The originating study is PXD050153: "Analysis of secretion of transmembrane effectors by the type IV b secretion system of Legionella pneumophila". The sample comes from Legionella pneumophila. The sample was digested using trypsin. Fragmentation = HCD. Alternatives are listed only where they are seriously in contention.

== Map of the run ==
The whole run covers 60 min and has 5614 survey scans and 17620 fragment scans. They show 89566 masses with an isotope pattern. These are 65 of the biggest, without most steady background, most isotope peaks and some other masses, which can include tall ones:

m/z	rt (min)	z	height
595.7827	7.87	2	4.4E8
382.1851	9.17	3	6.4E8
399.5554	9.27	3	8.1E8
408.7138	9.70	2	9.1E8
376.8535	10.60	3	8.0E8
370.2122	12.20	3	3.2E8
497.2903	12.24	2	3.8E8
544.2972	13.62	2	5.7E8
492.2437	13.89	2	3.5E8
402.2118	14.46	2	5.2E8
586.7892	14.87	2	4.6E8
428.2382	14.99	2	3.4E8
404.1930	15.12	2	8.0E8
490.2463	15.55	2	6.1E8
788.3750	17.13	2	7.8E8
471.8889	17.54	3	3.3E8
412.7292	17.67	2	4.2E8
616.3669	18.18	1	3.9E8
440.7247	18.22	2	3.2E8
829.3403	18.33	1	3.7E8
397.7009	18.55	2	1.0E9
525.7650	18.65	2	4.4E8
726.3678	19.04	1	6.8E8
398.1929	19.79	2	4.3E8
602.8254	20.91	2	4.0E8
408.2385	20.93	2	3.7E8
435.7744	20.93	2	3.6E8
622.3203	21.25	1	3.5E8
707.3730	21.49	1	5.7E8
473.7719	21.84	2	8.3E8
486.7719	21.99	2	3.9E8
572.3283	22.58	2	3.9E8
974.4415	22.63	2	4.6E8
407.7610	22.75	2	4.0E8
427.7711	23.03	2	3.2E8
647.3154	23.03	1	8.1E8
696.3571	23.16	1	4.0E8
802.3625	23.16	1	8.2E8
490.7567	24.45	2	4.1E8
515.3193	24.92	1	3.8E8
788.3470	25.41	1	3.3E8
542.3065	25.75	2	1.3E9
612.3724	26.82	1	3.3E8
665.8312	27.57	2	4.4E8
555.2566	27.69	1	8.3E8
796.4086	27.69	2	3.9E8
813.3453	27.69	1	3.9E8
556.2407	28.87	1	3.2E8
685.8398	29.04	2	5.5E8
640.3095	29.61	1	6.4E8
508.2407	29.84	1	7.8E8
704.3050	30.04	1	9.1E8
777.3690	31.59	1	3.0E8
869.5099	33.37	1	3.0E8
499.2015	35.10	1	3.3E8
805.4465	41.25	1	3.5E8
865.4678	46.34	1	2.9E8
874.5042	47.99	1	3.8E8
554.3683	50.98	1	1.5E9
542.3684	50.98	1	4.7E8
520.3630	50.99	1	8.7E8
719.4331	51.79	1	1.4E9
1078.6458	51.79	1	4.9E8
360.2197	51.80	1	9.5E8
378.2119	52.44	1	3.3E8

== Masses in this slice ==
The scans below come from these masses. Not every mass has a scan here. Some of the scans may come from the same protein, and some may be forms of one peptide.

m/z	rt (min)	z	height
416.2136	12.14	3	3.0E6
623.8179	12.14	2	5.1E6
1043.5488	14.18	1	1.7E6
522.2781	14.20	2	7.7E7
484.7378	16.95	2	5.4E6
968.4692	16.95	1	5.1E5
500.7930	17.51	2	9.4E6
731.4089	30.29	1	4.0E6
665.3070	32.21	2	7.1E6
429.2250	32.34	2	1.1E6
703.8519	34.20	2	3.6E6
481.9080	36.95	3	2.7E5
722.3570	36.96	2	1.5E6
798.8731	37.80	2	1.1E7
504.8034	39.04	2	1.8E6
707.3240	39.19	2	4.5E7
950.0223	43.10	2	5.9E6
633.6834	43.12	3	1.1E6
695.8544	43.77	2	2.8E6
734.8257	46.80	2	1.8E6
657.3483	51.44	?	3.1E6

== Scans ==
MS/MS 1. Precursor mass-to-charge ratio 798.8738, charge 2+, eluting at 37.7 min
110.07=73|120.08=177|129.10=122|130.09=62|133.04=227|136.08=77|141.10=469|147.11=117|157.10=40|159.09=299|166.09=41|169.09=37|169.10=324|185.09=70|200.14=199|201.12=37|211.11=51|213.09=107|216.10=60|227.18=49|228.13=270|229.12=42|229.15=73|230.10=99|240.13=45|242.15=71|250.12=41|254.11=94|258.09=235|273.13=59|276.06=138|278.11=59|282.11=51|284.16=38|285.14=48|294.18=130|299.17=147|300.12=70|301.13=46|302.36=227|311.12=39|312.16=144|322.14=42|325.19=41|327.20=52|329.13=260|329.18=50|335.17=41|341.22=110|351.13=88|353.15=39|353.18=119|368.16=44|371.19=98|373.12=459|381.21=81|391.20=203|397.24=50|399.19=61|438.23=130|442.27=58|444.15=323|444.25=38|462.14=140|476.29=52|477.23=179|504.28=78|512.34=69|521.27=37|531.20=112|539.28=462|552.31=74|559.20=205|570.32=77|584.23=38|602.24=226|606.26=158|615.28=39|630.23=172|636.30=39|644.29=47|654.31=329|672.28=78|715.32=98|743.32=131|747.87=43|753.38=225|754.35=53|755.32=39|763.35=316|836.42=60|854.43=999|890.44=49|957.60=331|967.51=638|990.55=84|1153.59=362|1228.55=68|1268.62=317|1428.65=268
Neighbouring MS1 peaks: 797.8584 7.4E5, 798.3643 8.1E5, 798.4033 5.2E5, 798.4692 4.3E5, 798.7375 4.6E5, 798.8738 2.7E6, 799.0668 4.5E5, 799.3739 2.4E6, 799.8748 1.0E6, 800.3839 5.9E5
Identified fragments:
147.11 y1 +K
294.18 y2 +F
381.21 y3 +S
438.23 y4 +G
539.28 y5 +T
654.31 y6 +D
753.38 y7 +V
854.43 y8 +T
967.51 y9 +I
1153.59 y10 +W
1268.62 y11 +D
1428.65 y12 +C[Carbamidomethyl]
763.35 y13++ +P
169.10 b2 +AP
329.13 b3 +C[Carbamidomethyl]
444.15 b4 +D
630.23 b5 +W
743.32 b6 +I
129.10 y1-H2O
130.09 y1-NH3
521.27 y5-H2O
636.30 y6-H2O
836.42 y8-H2O
754.35 y13-H2O++
311.12 b3-H2O
141.10 a2
301.13 a3
602.24 a5
715.32 a6
201.12 int(TV)
230.10 int(PC[Carbamidomethyl]-CO)
258.09 int(PC[Carbamidomethyl])
276.06 int(C[Carbamidomethyl]D)
373.12 int(PC[Carbamidomethyl]D)
462.14 int(C[Carbamidomethyl]DW)
559.20 int(PC[Carbamidomethyl]DW)
672.28 int(PC[Carbamidomethyl]DWI)
120.08 imm. F
133.04 imm. C(cam)
159.09 imm. W
Assignment: APC[Carbamidomethyl]DWITVDTGSFK
Estimated probability: 0.99
Protein: Small ribosomal subunit protein uS4 (rpsD, Q5ZYL9)

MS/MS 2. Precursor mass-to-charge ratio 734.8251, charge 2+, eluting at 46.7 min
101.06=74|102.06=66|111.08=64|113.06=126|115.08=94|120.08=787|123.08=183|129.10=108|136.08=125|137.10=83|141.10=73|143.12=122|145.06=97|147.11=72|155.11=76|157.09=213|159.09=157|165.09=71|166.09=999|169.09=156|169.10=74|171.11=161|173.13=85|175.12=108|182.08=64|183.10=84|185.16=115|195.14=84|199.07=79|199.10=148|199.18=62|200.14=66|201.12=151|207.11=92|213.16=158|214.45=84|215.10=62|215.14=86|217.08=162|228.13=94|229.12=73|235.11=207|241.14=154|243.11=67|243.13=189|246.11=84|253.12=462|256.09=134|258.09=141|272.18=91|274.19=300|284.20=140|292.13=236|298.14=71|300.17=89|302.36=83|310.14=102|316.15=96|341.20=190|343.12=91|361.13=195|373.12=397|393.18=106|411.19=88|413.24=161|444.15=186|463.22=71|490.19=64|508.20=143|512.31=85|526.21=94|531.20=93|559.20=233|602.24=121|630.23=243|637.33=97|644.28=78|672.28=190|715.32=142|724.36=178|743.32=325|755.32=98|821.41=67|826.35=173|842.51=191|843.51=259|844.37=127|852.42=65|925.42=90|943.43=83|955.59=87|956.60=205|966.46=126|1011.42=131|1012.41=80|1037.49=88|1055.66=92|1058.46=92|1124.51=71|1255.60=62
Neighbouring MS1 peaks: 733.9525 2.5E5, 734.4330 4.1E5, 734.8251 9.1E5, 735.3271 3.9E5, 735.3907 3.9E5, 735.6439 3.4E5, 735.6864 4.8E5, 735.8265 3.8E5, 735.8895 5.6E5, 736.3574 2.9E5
Relative to scan 1, the neutral mass is about 128.10 Da lighter. Shared peaks include scan 1's b2, b4, b5 and b6. Moved by the same mass: that scan's y2 to 166.09 (y1 here), y3 to 253.12 (y2 here), y4 to 310.14 (y3 here), y5 to 411.19 (y4 here), y6 to 526.21 (y5 here).
Identified fragments:
166.09 y1 +F
253.12 y2 +S
310.14 y3 +G
411.19 y4 +T
526.21 y5 +D
169.10 b2 +AP
444.15 b4 +C[Carbamidomethyl]D
630.23 b5 +W
743.32 b6 +I
844.37 b7 +T
943.43 b8 +V
1058.46 b9 +D
235.11 y2-H2O
292.13 y3-H2O
393.18 y4-H2O
508.20 y5-H2O
826.35 b7-H2O
925.42 b8-H2O
141.10 a2
602.24 a5
715.32 a6
246.11 int(TGS)
298.14 int(TVD-H2O)
316.15 int(TVD)
361.13 int(DTGS)
373.12 int(PC[Carbamidomethyl]D)
559.20 int(PC[Carbamidomethyl]DW)
672.28 int(PC[Carbamidomethyl]DWI)
120.08 imm. F
159.09 imm. W
Assignment: APC[Carbamidomethyl]DWITVDTGSF
Estimated probability: 0.99
Protein: Small ribosomal subunit protein uS4 (rpsD, Q5ZYL9)

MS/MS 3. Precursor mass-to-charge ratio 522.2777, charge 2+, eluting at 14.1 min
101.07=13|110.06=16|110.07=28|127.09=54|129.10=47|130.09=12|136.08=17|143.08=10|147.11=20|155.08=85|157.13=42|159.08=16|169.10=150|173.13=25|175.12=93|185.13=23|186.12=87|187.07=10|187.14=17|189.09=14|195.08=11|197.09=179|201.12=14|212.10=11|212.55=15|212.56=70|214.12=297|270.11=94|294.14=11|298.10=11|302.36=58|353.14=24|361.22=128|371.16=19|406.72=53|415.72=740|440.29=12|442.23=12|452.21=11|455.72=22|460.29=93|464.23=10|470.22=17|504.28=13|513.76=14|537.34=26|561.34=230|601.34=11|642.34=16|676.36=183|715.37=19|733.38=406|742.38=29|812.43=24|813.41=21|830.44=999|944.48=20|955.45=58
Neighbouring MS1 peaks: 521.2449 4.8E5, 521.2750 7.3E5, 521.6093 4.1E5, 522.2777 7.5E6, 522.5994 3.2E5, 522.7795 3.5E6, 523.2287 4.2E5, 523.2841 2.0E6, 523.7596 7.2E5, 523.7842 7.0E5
Identified fragments:
175.12 y1 +R
361.22 y3 +SV
460.29 y4 +V
561.34 y5 +T
676.36 y6 +D
733.38 y7 +G
830.44 y8 +P
415.72 y8++
944.48 y9 +N
214.12 b2 +VN
715.37 y7-H2O
812.43 y8-H2O
813.41 y8-NH3
406.72 y8-H2O++
464.23 y9-NH3++
197.09 b2-NH3
294.14 b3-NH3
186.12 a2
513.76 parent-NH3++
127.09 int(PG-CO)
155.08 int(PG)
173.13 int(TV-CO)
201.12 int(TV)
212.10 int(NP)
270.11 int(PGD)
371.16 int(PGDT)
470.22 int(PGDTV)
Assignment: VNPGDTVSVR
Estimated probability: 0.99
Protein: Small ribosomal subunit protein uS4 (rpsD, Q5ZYL9)

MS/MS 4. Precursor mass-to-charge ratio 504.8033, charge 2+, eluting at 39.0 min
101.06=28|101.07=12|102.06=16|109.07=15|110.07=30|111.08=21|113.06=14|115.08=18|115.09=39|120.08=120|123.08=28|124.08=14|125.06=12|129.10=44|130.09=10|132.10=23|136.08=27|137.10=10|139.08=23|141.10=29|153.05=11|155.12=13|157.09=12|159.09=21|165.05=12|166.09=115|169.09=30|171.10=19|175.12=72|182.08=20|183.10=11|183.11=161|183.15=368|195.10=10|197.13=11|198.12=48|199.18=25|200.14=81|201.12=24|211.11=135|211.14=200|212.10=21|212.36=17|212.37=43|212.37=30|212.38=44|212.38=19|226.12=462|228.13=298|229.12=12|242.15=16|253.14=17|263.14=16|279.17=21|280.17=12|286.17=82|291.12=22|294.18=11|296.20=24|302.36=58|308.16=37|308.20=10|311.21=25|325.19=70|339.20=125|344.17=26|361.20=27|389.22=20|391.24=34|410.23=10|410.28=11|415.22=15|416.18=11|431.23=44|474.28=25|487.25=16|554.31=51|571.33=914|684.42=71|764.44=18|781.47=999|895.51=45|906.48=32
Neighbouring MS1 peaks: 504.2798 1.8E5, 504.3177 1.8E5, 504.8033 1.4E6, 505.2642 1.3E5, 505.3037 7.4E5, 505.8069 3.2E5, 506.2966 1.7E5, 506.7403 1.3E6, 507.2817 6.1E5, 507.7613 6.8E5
Identified fragments:
175.12 y1 +R
361.20 y2 +W
474.28 y3 +L
571.33 y4 +P
286.17 y4++
684.42 y5 +L
781.47 y6 +P
391.24 y6++
895.51 y7 +N
228.13 b2 +IN
325.19 b3 +P
344.17 y2-NH3
554.31 y4-NH3
764.44 y6-NH3
211.11 b2-NH3
308.16 b3-NH3
200.14 a2
183.15 int(PL-CO)
211.14 int(PL)
212.10 int(NP)
308.20 int(PLP)
159.09 imm. W
Assignment: INPLPLWR
Estimated probability: 0.99
Protein: Type IV secretion protein IcmL (JBJ86_10460, A0AAN5T1P1)

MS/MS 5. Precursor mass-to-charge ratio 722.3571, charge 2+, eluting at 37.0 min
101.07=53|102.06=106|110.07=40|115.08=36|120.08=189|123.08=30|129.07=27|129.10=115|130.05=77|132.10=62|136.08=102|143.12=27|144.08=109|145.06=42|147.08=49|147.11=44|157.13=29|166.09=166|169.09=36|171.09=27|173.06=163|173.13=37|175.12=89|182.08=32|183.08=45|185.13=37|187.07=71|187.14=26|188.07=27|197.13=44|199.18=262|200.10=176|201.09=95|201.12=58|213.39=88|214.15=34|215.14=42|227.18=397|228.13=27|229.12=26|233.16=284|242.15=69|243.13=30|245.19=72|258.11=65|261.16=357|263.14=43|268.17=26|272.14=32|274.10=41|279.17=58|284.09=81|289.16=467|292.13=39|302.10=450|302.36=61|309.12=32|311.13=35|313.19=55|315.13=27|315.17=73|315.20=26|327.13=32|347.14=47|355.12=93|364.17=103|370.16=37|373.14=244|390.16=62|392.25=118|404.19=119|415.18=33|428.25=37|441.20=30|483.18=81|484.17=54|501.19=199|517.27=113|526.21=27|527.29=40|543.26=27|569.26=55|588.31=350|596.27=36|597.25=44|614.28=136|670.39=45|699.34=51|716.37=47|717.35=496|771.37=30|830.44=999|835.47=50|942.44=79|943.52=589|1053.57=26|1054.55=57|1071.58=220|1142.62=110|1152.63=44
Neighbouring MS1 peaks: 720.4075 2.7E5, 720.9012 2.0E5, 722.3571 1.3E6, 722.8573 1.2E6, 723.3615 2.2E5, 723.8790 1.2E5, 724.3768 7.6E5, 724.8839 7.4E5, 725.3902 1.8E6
Identified fragments:
175.12 y1 +R
289.16 y2 +N
404.19 y3 +D
517.27 y4 +L
588.31 y5 +A
717.35 y6 +E
830.44 y7 +I
943.52 y8 +I
1071.58 y9 +Q
1142.62 y10 +A
173.06 b2 +DG
302.10 b3 +E
373.14 b4 +A
501.19 b5 +Q
614.28 b6 +I
272.14 y2-NH3
699.34 y6-H2O
1053.57 y9-H2O
1054.55 y9-NH3
527.29 y9-H2O++
284.09 b3-H2O
355.12 b4-H2O
483.18 b5-H2O
484.17 b5-NH3
596.27 b6-H2O
597.25 b6-NH3
145.06 a2
274.10 a3
157.13 int(AL-CO)
183.08 int(EA-H2O)
185.13 int(AL)
187.07 int(GE)
199.18 int(II-CO)
200.10 int(AQ)
201.09 int(EA)
201.12 int(LD-CO)
214.15 int(QI-CO)
215.14 int(IE-CO)
227.18 int(II)
229.12 int(LD)
242.15 int(QI)
243.13 int(IE)
258.11 int(GEA)
313.19 int(AQI)
101.07 imm. Q
102.06 imm. E
Assignment: DGEAQIIEALDNR
Estimated probability: 0.99
Protein: Type IV secretion protein IcmL (JBJ86_10460, A0AAN5T1P1)

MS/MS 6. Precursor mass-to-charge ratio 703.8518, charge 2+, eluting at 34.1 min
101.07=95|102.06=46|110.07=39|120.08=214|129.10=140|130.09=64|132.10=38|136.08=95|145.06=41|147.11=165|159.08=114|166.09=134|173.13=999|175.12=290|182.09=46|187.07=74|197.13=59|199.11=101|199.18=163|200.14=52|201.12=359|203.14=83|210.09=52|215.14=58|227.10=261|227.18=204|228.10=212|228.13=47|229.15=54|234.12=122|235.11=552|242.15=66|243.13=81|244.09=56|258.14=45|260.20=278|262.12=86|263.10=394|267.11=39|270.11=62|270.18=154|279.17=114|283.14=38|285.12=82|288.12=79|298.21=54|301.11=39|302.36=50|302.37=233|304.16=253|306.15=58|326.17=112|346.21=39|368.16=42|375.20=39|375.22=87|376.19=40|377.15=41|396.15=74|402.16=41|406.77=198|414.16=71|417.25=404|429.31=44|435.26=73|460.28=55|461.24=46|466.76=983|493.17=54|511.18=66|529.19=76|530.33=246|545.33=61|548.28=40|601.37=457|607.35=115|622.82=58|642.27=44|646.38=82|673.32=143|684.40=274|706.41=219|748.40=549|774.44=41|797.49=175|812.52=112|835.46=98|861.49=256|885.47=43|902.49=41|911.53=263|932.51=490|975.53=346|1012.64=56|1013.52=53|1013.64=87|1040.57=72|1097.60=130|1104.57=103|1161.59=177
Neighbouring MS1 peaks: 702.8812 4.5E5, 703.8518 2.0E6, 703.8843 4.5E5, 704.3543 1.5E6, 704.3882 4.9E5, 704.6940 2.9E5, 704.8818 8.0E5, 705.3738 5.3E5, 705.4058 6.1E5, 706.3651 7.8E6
Identified fragments:
175.12 y1 +R
304.16 y2 +E
417.25 y3 +L
530.33 y4 +L
601.37 y5 +A
748.40 y6 +M[Oxidation]
861.49 y7 +L
975.53 y8 +N
1104.57 y9 +E
1161.59 y10 +G
145.06 b2 +GS
684.40 y6-CH4SO
797.49 y7-CH4SO
911.53 y8-CH4SO
1040.57 y9-CH4SO
1097.60 y10-CH4SO
622.82 y11-H2O++
228.10 b3-H2O
285.12 b4-H2O
414.16 b5-H2O
529.19 b6-NH3
642.27 b7-NH3
270.11 int(TGE-H2O)
288.12 int(TGE)
298.21 int(ALL)
301.11 int(GEN)
402.16 int(TGEN)
102.06 imm. E
Assignment: GSTGENLM[Oxidation]ALLER
Estimated probability: 0.99
Protein: Small ribosomal subunit protein uS4 (rpsD, Q5ZYL9)

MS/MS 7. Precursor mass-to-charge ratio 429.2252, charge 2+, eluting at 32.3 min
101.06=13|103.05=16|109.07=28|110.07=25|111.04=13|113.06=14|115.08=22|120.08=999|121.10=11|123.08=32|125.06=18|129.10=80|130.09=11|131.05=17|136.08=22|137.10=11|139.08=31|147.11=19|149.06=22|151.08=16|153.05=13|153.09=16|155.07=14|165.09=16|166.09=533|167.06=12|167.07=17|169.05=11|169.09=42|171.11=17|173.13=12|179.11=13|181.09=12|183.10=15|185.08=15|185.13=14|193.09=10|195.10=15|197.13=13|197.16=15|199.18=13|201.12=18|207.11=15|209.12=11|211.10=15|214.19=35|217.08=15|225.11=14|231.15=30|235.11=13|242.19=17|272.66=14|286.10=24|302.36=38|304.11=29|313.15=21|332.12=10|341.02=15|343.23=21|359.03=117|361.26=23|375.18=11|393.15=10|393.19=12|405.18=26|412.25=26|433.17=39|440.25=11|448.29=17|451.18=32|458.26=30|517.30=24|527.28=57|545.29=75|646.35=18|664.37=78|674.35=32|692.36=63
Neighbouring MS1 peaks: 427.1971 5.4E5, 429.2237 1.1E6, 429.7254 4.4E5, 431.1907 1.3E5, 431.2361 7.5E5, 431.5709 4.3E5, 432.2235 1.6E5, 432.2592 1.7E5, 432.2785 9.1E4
Identified fragments:
166.09 y1 +F
313.15 y2 +F
242.19 b2 +KI
343.23 b3 +T
458.26 b4 +D
545.29 b5 +S
692.36 b6 +F
440.25 b4-H2O
527.28 b5-H2O
674.35 b6-H2O
214.19 a2
517.30 a5
664.37 a6
207.11 int(SF-CO)
217.08 int(TD)
235.11 int(SF)
286.10 int(TDS-H2O)
304.11 int(TDS)
451.18 int(TDSF)
120.08 imm. F
Assignment: KITDSFF
Estimated probability: 0.95
Protein: Type IV secretion protein IcmL (JBJ86_10460, A0AAN5T1P1)

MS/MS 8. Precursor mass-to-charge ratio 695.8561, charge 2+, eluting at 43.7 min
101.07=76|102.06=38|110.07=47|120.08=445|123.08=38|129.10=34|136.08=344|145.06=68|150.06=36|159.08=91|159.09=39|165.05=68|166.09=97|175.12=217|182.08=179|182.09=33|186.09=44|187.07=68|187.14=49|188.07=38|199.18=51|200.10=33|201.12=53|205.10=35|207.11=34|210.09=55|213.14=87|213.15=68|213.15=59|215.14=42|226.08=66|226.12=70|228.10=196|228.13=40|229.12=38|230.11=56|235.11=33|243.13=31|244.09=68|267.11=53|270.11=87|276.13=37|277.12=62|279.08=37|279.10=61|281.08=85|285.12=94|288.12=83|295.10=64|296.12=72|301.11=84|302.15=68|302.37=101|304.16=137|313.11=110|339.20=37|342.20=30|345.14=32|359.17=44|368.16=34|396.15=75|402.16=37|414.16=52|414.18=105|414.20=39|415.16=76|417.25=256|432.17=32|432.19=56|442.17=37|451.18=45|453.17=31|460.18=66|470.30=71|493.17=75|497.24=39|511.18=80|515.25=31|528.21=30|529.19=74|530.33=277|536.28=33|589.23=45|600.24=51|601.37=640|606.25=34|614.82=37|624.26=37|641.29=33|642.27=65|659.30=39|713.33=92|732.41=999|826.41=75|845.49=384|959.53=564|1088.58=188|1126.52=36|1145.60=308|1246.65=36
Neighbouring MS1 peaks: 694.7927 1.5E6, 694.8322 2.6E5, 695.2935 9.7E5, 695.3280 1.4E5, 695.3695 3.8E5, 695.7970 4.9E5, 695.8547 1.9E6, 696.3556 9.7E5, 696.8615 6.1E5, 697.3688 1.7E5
Compared with scan 6, this peptide measures about 15.99 Da lighter. Shared peaks include that scan's b2, y1, y2, y3, y4 and y5. Moved by the same mass: that scan's y6 to 732.41, y7 to 845.49, y8 to 959.53, y9 to 1088.58, y10 to 1145.60.
Identified fragments:
175.12 y1 +R
304.16 y2 +E
417.25 y3 +L
530.33 y4 +L
601.37 y5 +A
732.41 y6 +M
845.49 y7 +L
959.53 y8 +N
1088.58 y9 +E
1145.60 y10 +G
1246.65 y11 +T
145.06 b2 +GS
432.17 b5 +TGE
659.30 b7 +NL
536.28 y9-NH3++
614.82 y11-H2O++
228.10 b3-H2O
285.12 b4-H2O
414.16 b5-H2O
528.21 b6-H2O
529.19 b6-NH3
641.29 b7-H2O
642.27 b7-NH3
159.08 int(TG)
187.07 int(GE)
215.14 int(LE-CO)
226.08 int(EN-H2O)
228.13 int(NL)
243.13 int(LE)
244.09 int(EN)
270.11 int(TGE-H2O)
288.12 int(TGE)
301.11 int(GEN)
359.17 int(NLM)
402.16 int(TGEN)
414.20 int(GENL)
102.06 imm. E
Assignment: GSTGENLMALLER
Estimated probability: 0.99
Protein: Small ribosomal subunit protein uS4 (rpsD, Q5ZYL9)

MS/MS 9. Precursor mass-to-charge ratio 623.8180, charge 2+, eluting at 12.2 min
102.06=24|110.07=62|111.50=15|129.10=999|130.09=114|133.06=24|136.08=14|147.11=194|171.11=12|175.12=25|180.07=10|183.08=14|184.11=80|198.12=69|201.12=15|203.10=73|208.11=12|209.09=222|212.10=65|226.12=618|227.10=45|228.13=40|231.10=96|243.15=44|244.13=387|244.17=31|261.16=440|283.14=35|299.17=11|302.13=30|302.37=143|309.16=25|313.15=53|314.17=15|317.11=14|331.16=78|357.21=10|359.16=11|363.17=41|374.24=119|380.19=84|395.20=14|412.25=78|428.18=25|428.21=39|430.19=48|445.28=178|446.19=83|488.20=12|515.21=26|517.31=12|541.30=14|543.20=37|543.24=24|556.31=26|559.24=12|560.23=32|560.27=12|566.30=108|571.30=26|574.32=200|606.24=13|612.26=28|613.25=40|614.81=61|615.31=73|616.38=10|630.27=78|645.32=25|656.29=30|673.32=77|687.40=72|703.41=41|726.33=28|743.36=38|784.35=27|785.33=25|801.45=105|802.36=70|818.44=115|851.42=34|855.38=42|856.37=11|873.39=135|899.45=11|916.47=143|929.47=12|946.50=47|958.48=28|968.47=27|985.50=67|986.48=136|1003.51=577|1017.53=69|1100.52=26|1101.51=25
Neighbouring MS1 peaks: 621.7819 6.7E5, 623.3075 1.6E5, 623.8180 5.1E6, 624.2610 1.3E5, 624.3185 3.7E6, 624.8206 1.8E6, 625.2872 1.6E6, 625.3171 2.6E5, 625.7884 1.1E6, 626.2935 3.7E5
Identified fragments:
147.11 y1 +K
261.16 y2 +N
374.24 y3 +I
445.28 y4 +A
574.32 y5 +E
687.40 y6 +I
801.45 y7 +N
916.47 y8 +D
1003.51 y9 +S
566.30 y10++ +K
244.13 b2 +DK
331.16 b3 +S
446.19 b4 +D
560.23 b5 +N
673.32 b6 +I
802.36 b7 +E
873.39 b8 +A
986.48 b9 +I
1100.52 b10 +N
129.10 y1-H2O
130.09 y1-NH3
243.15 y2-H2O
357.21 y3-NH3
556.31 y5-H2O
899.45 y8-NH3
985.50 y9-H2O
226.12 b2-H2O
227.10 b2-NH3
313.15 b3-H2O
428.18 b4-H2O
543.20 b5-NH3
656.29 b6-NH3
784.35 b7-H2O
785.33 b7-NH3
855.38 b8-H2O
856.37 b8-NH3
968.47 b9-H2O
645.32 a6
958.48 a9
614.81 parent-H2O++
615.31 parent-NH3++
228.13 int(NI)
299.17 int(AIN)
314.17 int(IEA)
317.11 int(SDN)
428.21 int(NIEA)
430.19 int(SDNI)
102.06 imm. E
Assignment: DKSDNIEAINK
Estimated probability: 0.99
Protein: Type IV secretion protein IcmL (JBJ86_10460, A0AAN5T1P1)

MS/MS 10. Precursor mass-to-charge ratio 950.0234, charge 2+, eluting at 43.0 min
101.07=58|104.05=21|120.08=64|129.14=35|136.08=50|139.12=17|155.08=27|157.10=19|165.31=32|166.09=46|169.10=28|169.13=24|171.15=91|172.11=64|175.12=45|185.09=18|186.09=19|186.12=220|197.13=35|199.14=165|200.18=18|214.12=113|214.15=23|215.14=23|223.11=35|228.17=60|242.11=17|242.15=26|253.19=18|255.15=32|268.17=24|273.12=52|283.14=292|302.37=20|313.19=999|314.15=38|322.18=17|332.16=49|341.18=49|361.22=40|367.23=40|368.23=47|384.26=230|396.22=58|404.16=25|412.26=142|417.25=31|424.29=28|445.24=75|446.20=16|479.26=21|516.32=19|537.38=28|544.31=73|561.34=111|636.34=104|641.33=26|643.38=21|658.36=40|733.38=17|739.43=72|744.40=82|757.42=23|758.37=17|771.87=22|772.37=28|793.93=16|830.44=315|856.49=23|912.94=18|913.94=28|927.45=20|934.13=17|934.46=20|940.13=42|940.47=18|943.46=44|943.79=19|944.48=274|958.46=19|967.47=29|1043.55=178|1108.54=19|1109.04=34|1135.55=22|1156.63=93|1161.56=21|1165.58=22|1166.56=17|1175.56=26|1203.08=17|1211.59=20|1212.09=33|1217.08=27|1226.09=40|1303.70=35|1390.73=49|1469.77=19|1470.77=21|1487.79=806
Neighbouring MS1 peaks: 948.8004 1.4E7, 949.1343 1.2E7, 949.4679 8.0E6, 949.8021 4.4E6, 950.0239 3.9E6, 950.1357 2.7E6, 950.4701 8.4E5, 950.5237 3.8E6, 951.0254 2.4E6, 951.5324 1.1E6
Relative to scan 3, this peptide measures about 855.49 Da heavier. Recurring here: scan 3's y1, y3, y5, y7, y8 and y9.
Identified fragments:
175.12 y1 +R
361.22 y3 +SV
561.34 y5 +TV
733.38 y7 +GD
830.44 y8 +P
944.48 y9 +N
1043.55 y10 +V
1156.63 y11 +L
1303.70 y12 +F
1390.73 y13 +S
1487.79 y14 +P
744.40 y14++
793.93 y15++ +V
199.14 b2 +VV
313.19 b3 +N
412.26 b4 +V
856.49 b8
544.31 y5-NH3
658.36 y6-H2O
927.45 y9-NH3
1469.77 y14-H2O
1470.77 y14-NH3
171.15 a2
384.26 a4
155.08 int(PG)
157.10 int(PS-CO)
169.13 int(VP-CO)
185.09 int(PS)
186.12 int(VN-CO)
197.13 int(VP)
214.12 int(VN)
314.15 int(PSF-H2O)
332.16 int(PSF)
445.24 int(PSFL)
120.08 imm. F
Assignment: VVNVPSFLVNPGDTVSVR
Estimated probability: 0.99
Protein: Small ribosomal subunit protein uS4 (rpsD, Q5ZYL9)

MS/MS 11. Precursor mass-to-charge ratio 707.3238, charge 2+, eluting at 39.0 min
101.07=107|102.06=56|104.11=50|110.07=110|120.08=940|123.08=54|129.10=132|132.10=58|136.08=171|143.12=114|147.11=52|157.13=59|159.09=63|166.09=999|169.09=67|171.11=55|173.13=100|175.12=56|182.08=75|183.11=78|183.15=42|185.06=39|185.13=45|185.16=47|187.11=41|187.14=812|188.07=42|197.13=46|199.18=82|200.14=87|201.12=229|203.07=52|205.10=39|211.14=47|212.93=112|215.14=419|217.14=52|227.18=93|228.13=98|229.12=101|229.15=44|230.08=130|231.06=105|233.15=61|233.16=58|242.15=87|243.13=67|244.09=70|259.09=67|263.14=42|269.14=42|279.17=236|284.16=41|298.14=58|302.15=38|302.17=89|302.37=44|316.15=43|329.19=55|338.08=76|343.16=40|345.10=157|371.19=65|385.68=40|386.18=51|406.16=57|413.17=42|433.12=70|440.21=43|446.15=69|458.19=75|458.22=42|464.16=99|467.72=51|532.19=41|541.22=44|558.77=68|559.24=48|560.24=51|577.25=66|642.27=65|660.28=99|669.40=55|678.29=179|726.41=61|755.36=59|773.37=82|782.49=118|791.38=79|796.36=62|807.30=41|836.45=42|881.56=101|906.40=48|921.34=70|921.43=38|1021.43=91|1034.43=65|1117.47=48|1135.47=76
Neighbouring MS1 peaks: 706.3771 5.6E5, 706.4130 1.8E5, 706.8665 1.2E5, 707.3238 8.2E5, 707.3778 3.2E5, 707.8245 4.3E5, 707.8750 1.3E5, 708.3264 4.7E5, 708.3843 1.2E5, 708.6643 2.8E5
Identified fragments: none made
Assignment: unassigned

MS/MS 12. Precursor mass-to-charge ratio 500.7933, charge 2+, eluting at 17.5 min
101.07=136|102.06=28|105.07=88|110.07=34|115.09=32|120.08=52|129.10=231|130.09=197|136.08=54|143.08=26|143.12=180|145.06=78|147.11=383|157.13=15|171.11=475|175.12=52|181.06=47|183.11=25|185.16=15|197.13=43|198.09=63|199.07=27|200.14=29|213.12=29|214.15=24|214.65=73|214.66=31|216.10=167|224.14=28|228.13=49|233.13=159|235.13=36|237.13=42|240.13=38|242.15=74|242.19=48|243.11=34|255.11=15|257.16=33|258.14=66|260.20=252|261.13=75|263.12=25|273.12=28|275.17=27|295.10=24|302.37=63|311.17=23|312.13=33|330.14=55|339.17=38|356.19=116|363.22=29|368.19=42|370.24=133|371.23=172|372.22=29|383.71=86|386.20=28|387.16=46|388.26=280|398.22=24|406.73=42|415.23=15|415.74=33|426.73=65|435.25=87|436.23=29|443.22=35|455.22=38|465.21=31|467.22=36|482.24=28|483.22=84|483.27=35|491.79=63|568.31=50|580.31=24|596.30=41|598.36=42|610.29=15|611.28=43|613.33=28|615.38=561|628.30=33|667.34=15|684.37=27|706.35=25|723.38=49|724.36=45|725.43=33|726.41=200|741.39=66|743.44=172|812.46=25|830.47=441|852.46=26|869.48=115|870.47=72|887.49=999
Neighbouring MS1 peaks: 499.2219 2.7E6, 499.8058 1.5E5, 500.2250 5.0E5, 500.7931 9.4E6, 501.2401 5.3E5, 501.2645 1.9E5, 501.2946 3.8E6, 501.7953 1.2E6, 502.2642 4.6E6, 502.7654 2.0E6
Identified fragments:
147.11 y1 +K
260.20 y2 +L
388.26 y3 +Q
615.38 y5 +NI
743.44 y6 +Q
372.22 y6++
830.47 y7 +S
415.74 y7++
887.49 y8 +G
171.11 b2 +LG
258.14 b3 +S
386.20 b4 +Q
613.33 b6 +NI
741.39 b7 +Q
129.10 y1-H2O
130.09 y1-NH3
242.19 y2-H2O
370.24 y3-H2O
371.23 y3-NH3
598.36 y5-NH3
726.41 y6-NH3
812.46 y7-H2O
406.73 y7-H2O++
869.48 y8-H2O
870.47 y8-NH3
435.25 y8-H2O++
240.13 b3-H2O
368.19 b4-H2O
482.24 b5-H2O
483.22 b5-NH3
596.30 b6-NH3
723.38 b7-H2O
724.36 b7-NH3
143.12 a2
491.79 parent-H2O++
145.06 int(GS)
198.09 int(SQ-H2O)
200.14 int(NI-CO)
214.15 int(IQ-CO)
216.10 int(SQ)
228.13 int(NI)
242.15 int(IQ)
243.11 int(QN)
255.11 int(GSQ-H2O)
273.12 int(GSQ)
312.13 int(SQN-H2O)
330.14 int(SQN)
356.19 int(QNI)
387.16 int(GSQN)
443.22 int(SQNI)
101.07 imm. Q
Assignment: LGSQNIQLK
Estimated probability: 0.99
Protein: Type IV secretion protein IcmL (JBJ86_10460, A0AAN5T1P1)

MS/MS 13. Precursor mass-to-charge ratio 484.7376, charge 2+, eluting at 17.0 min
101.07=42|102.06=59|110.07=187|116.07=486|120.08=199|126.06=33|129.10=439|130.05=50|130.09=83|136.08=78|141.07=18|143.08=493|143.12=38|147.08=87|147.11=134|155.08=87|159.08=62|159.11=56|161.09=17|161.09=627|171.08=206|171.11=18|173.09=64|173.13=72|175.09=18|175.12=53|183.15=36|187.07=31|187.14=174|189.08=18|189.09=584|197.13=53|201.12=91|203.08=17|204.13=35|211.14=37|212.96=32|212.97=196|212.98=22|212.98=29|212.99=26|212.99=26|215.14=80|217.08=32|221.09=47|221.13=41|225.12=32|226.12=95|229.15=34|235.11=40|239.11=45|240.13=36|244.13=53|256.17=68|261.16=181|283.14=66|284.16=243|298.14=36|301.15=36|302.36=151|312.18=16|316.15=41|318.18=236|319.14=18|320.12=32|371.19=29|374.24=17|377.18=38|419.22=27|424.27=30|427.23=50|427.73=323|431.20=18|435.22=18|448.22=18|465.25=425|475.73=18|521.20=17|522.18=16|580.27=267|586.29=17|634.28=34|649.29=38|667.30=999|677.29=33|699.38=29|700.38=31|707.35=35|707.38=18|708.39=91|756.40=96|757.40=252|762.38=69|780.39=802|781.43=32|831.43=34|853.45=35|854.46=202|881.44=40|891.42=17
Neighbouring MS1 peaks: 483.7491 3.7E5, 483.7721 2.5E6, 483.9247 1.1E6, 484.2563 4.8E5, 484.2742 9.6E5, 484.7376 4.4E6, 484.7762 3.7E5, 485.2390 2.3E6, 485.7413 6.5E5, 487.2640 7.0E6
Identified fragments:
147.11 y1 +K
261.16 y2 +N
318.18 y3 +G
465.25 y4 +F
580.27 y5 +D
667.30 y6 +S
780.39 y7 +L
881.44 y8 +T
189.09 b2 +ST
129.10 y1-H2O
130.09 y1-NH3
244.13 y2-NH3
301.15 y3-NH3
448.22 y4-NH3
649.29 y6-H2O
762.38 y7-H2O
171.08 b2-H2O
284.16 b3-H2O
371.19 b4-H2O
161.09 a2
475.73 parent-H2O++
173.13 int(LS-CO)
187.14 int(TL-CO)
197.13 int(TL-H2O)
201.12 int(LS)
215.14 int(TL)
298.14 int(LSD-H2O)
316.15 int(LSD)
319.14 int(FGN)
320.12 int(DFG)
120.08 imm. F
Assignment: STLSDFGNK
Estimated probability: 0.99
Protein: Type IV secretion protein IcmL (JBJ86_10460, A0AAN5T1P1)

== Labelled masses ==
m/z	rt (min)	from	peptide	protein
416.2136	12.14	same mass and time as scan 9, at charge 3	DKSDNIEAINK	Type IV secretion protein IcmL (A0AAN5T1P1)
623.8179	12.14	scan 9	DKSDNIEAINK	Type IV secretion protein IcmL (A0AAN5T1P1)
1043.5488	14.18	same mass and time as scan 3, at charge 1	VNPGDTVSVR	rpsD
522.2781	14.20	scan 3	VNPGDTVSVR	rpsD
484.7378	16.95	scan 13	STLSDFGNK	Type IV secretion protein IcmL (A0AAN5T1P1)
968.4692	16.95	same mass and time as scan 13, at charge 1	STLSDFGNK	Type IV secretion protein IcmL (A0AAN5T1P1)
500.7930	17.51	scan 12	LGSQNIQLK	Type IV secretion protein IcmL (A0AAN5T1P1)
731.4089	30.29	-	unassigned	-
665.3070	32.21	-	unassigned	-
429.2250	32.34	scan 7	KITDSFF	Type IV secretion protein IcmL (A0AAN5T1P1)
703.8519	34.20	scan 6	GSTGENLM[Oxidation]ALLER	rpsD
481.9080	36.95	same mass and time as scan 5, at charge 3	DGEAQIIEALDNR	Type IV secretion protein IcmL (A0AAN5T1P1)
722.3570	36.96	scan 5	DGEAQIIEALDNR	Type IV secretion protein IcmL (A0AAN5T1P1)
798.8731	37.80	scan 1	APC[Carbamidomethyl]DWITVDTGSFK	rpsD
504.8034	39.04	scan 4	INPLPLWR	Type IV secretion protein IcmL (A0AAN5T1P1)
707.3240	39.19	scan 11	unassigned	-
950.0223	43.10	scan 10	VVNVPSFLVNPGDTVSVR	rpsD
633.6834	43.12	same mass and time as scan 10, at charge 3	VVNVPSFLVNPGDTVSVR	rpsD
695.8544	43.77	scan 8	GSTGENLMALLER	rpsD
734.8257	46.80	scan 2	APC[Carbamidomethyl]DWITVDTGSF	rpsD
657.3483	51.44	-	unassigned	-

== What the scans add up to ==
- Scans 1, 2, 3, 6, 8 and 10: 5 peptides of Small ribosomal subunit protein uS4 (rpsD, Q5ZYL9). These scans cover residues 84-96, 129-146 and 166-179 of its 206 residues.
- Scans 4, 5, 7, 9, 12 and 13: 6 peptides of Type IV secretion protein IcmL (JBJ86_10460, A0AAN5T1P1). These scans cover residues 127-139, 220-226, 300-308, 336-343, 354-364 and 455-463 of its 620 residues.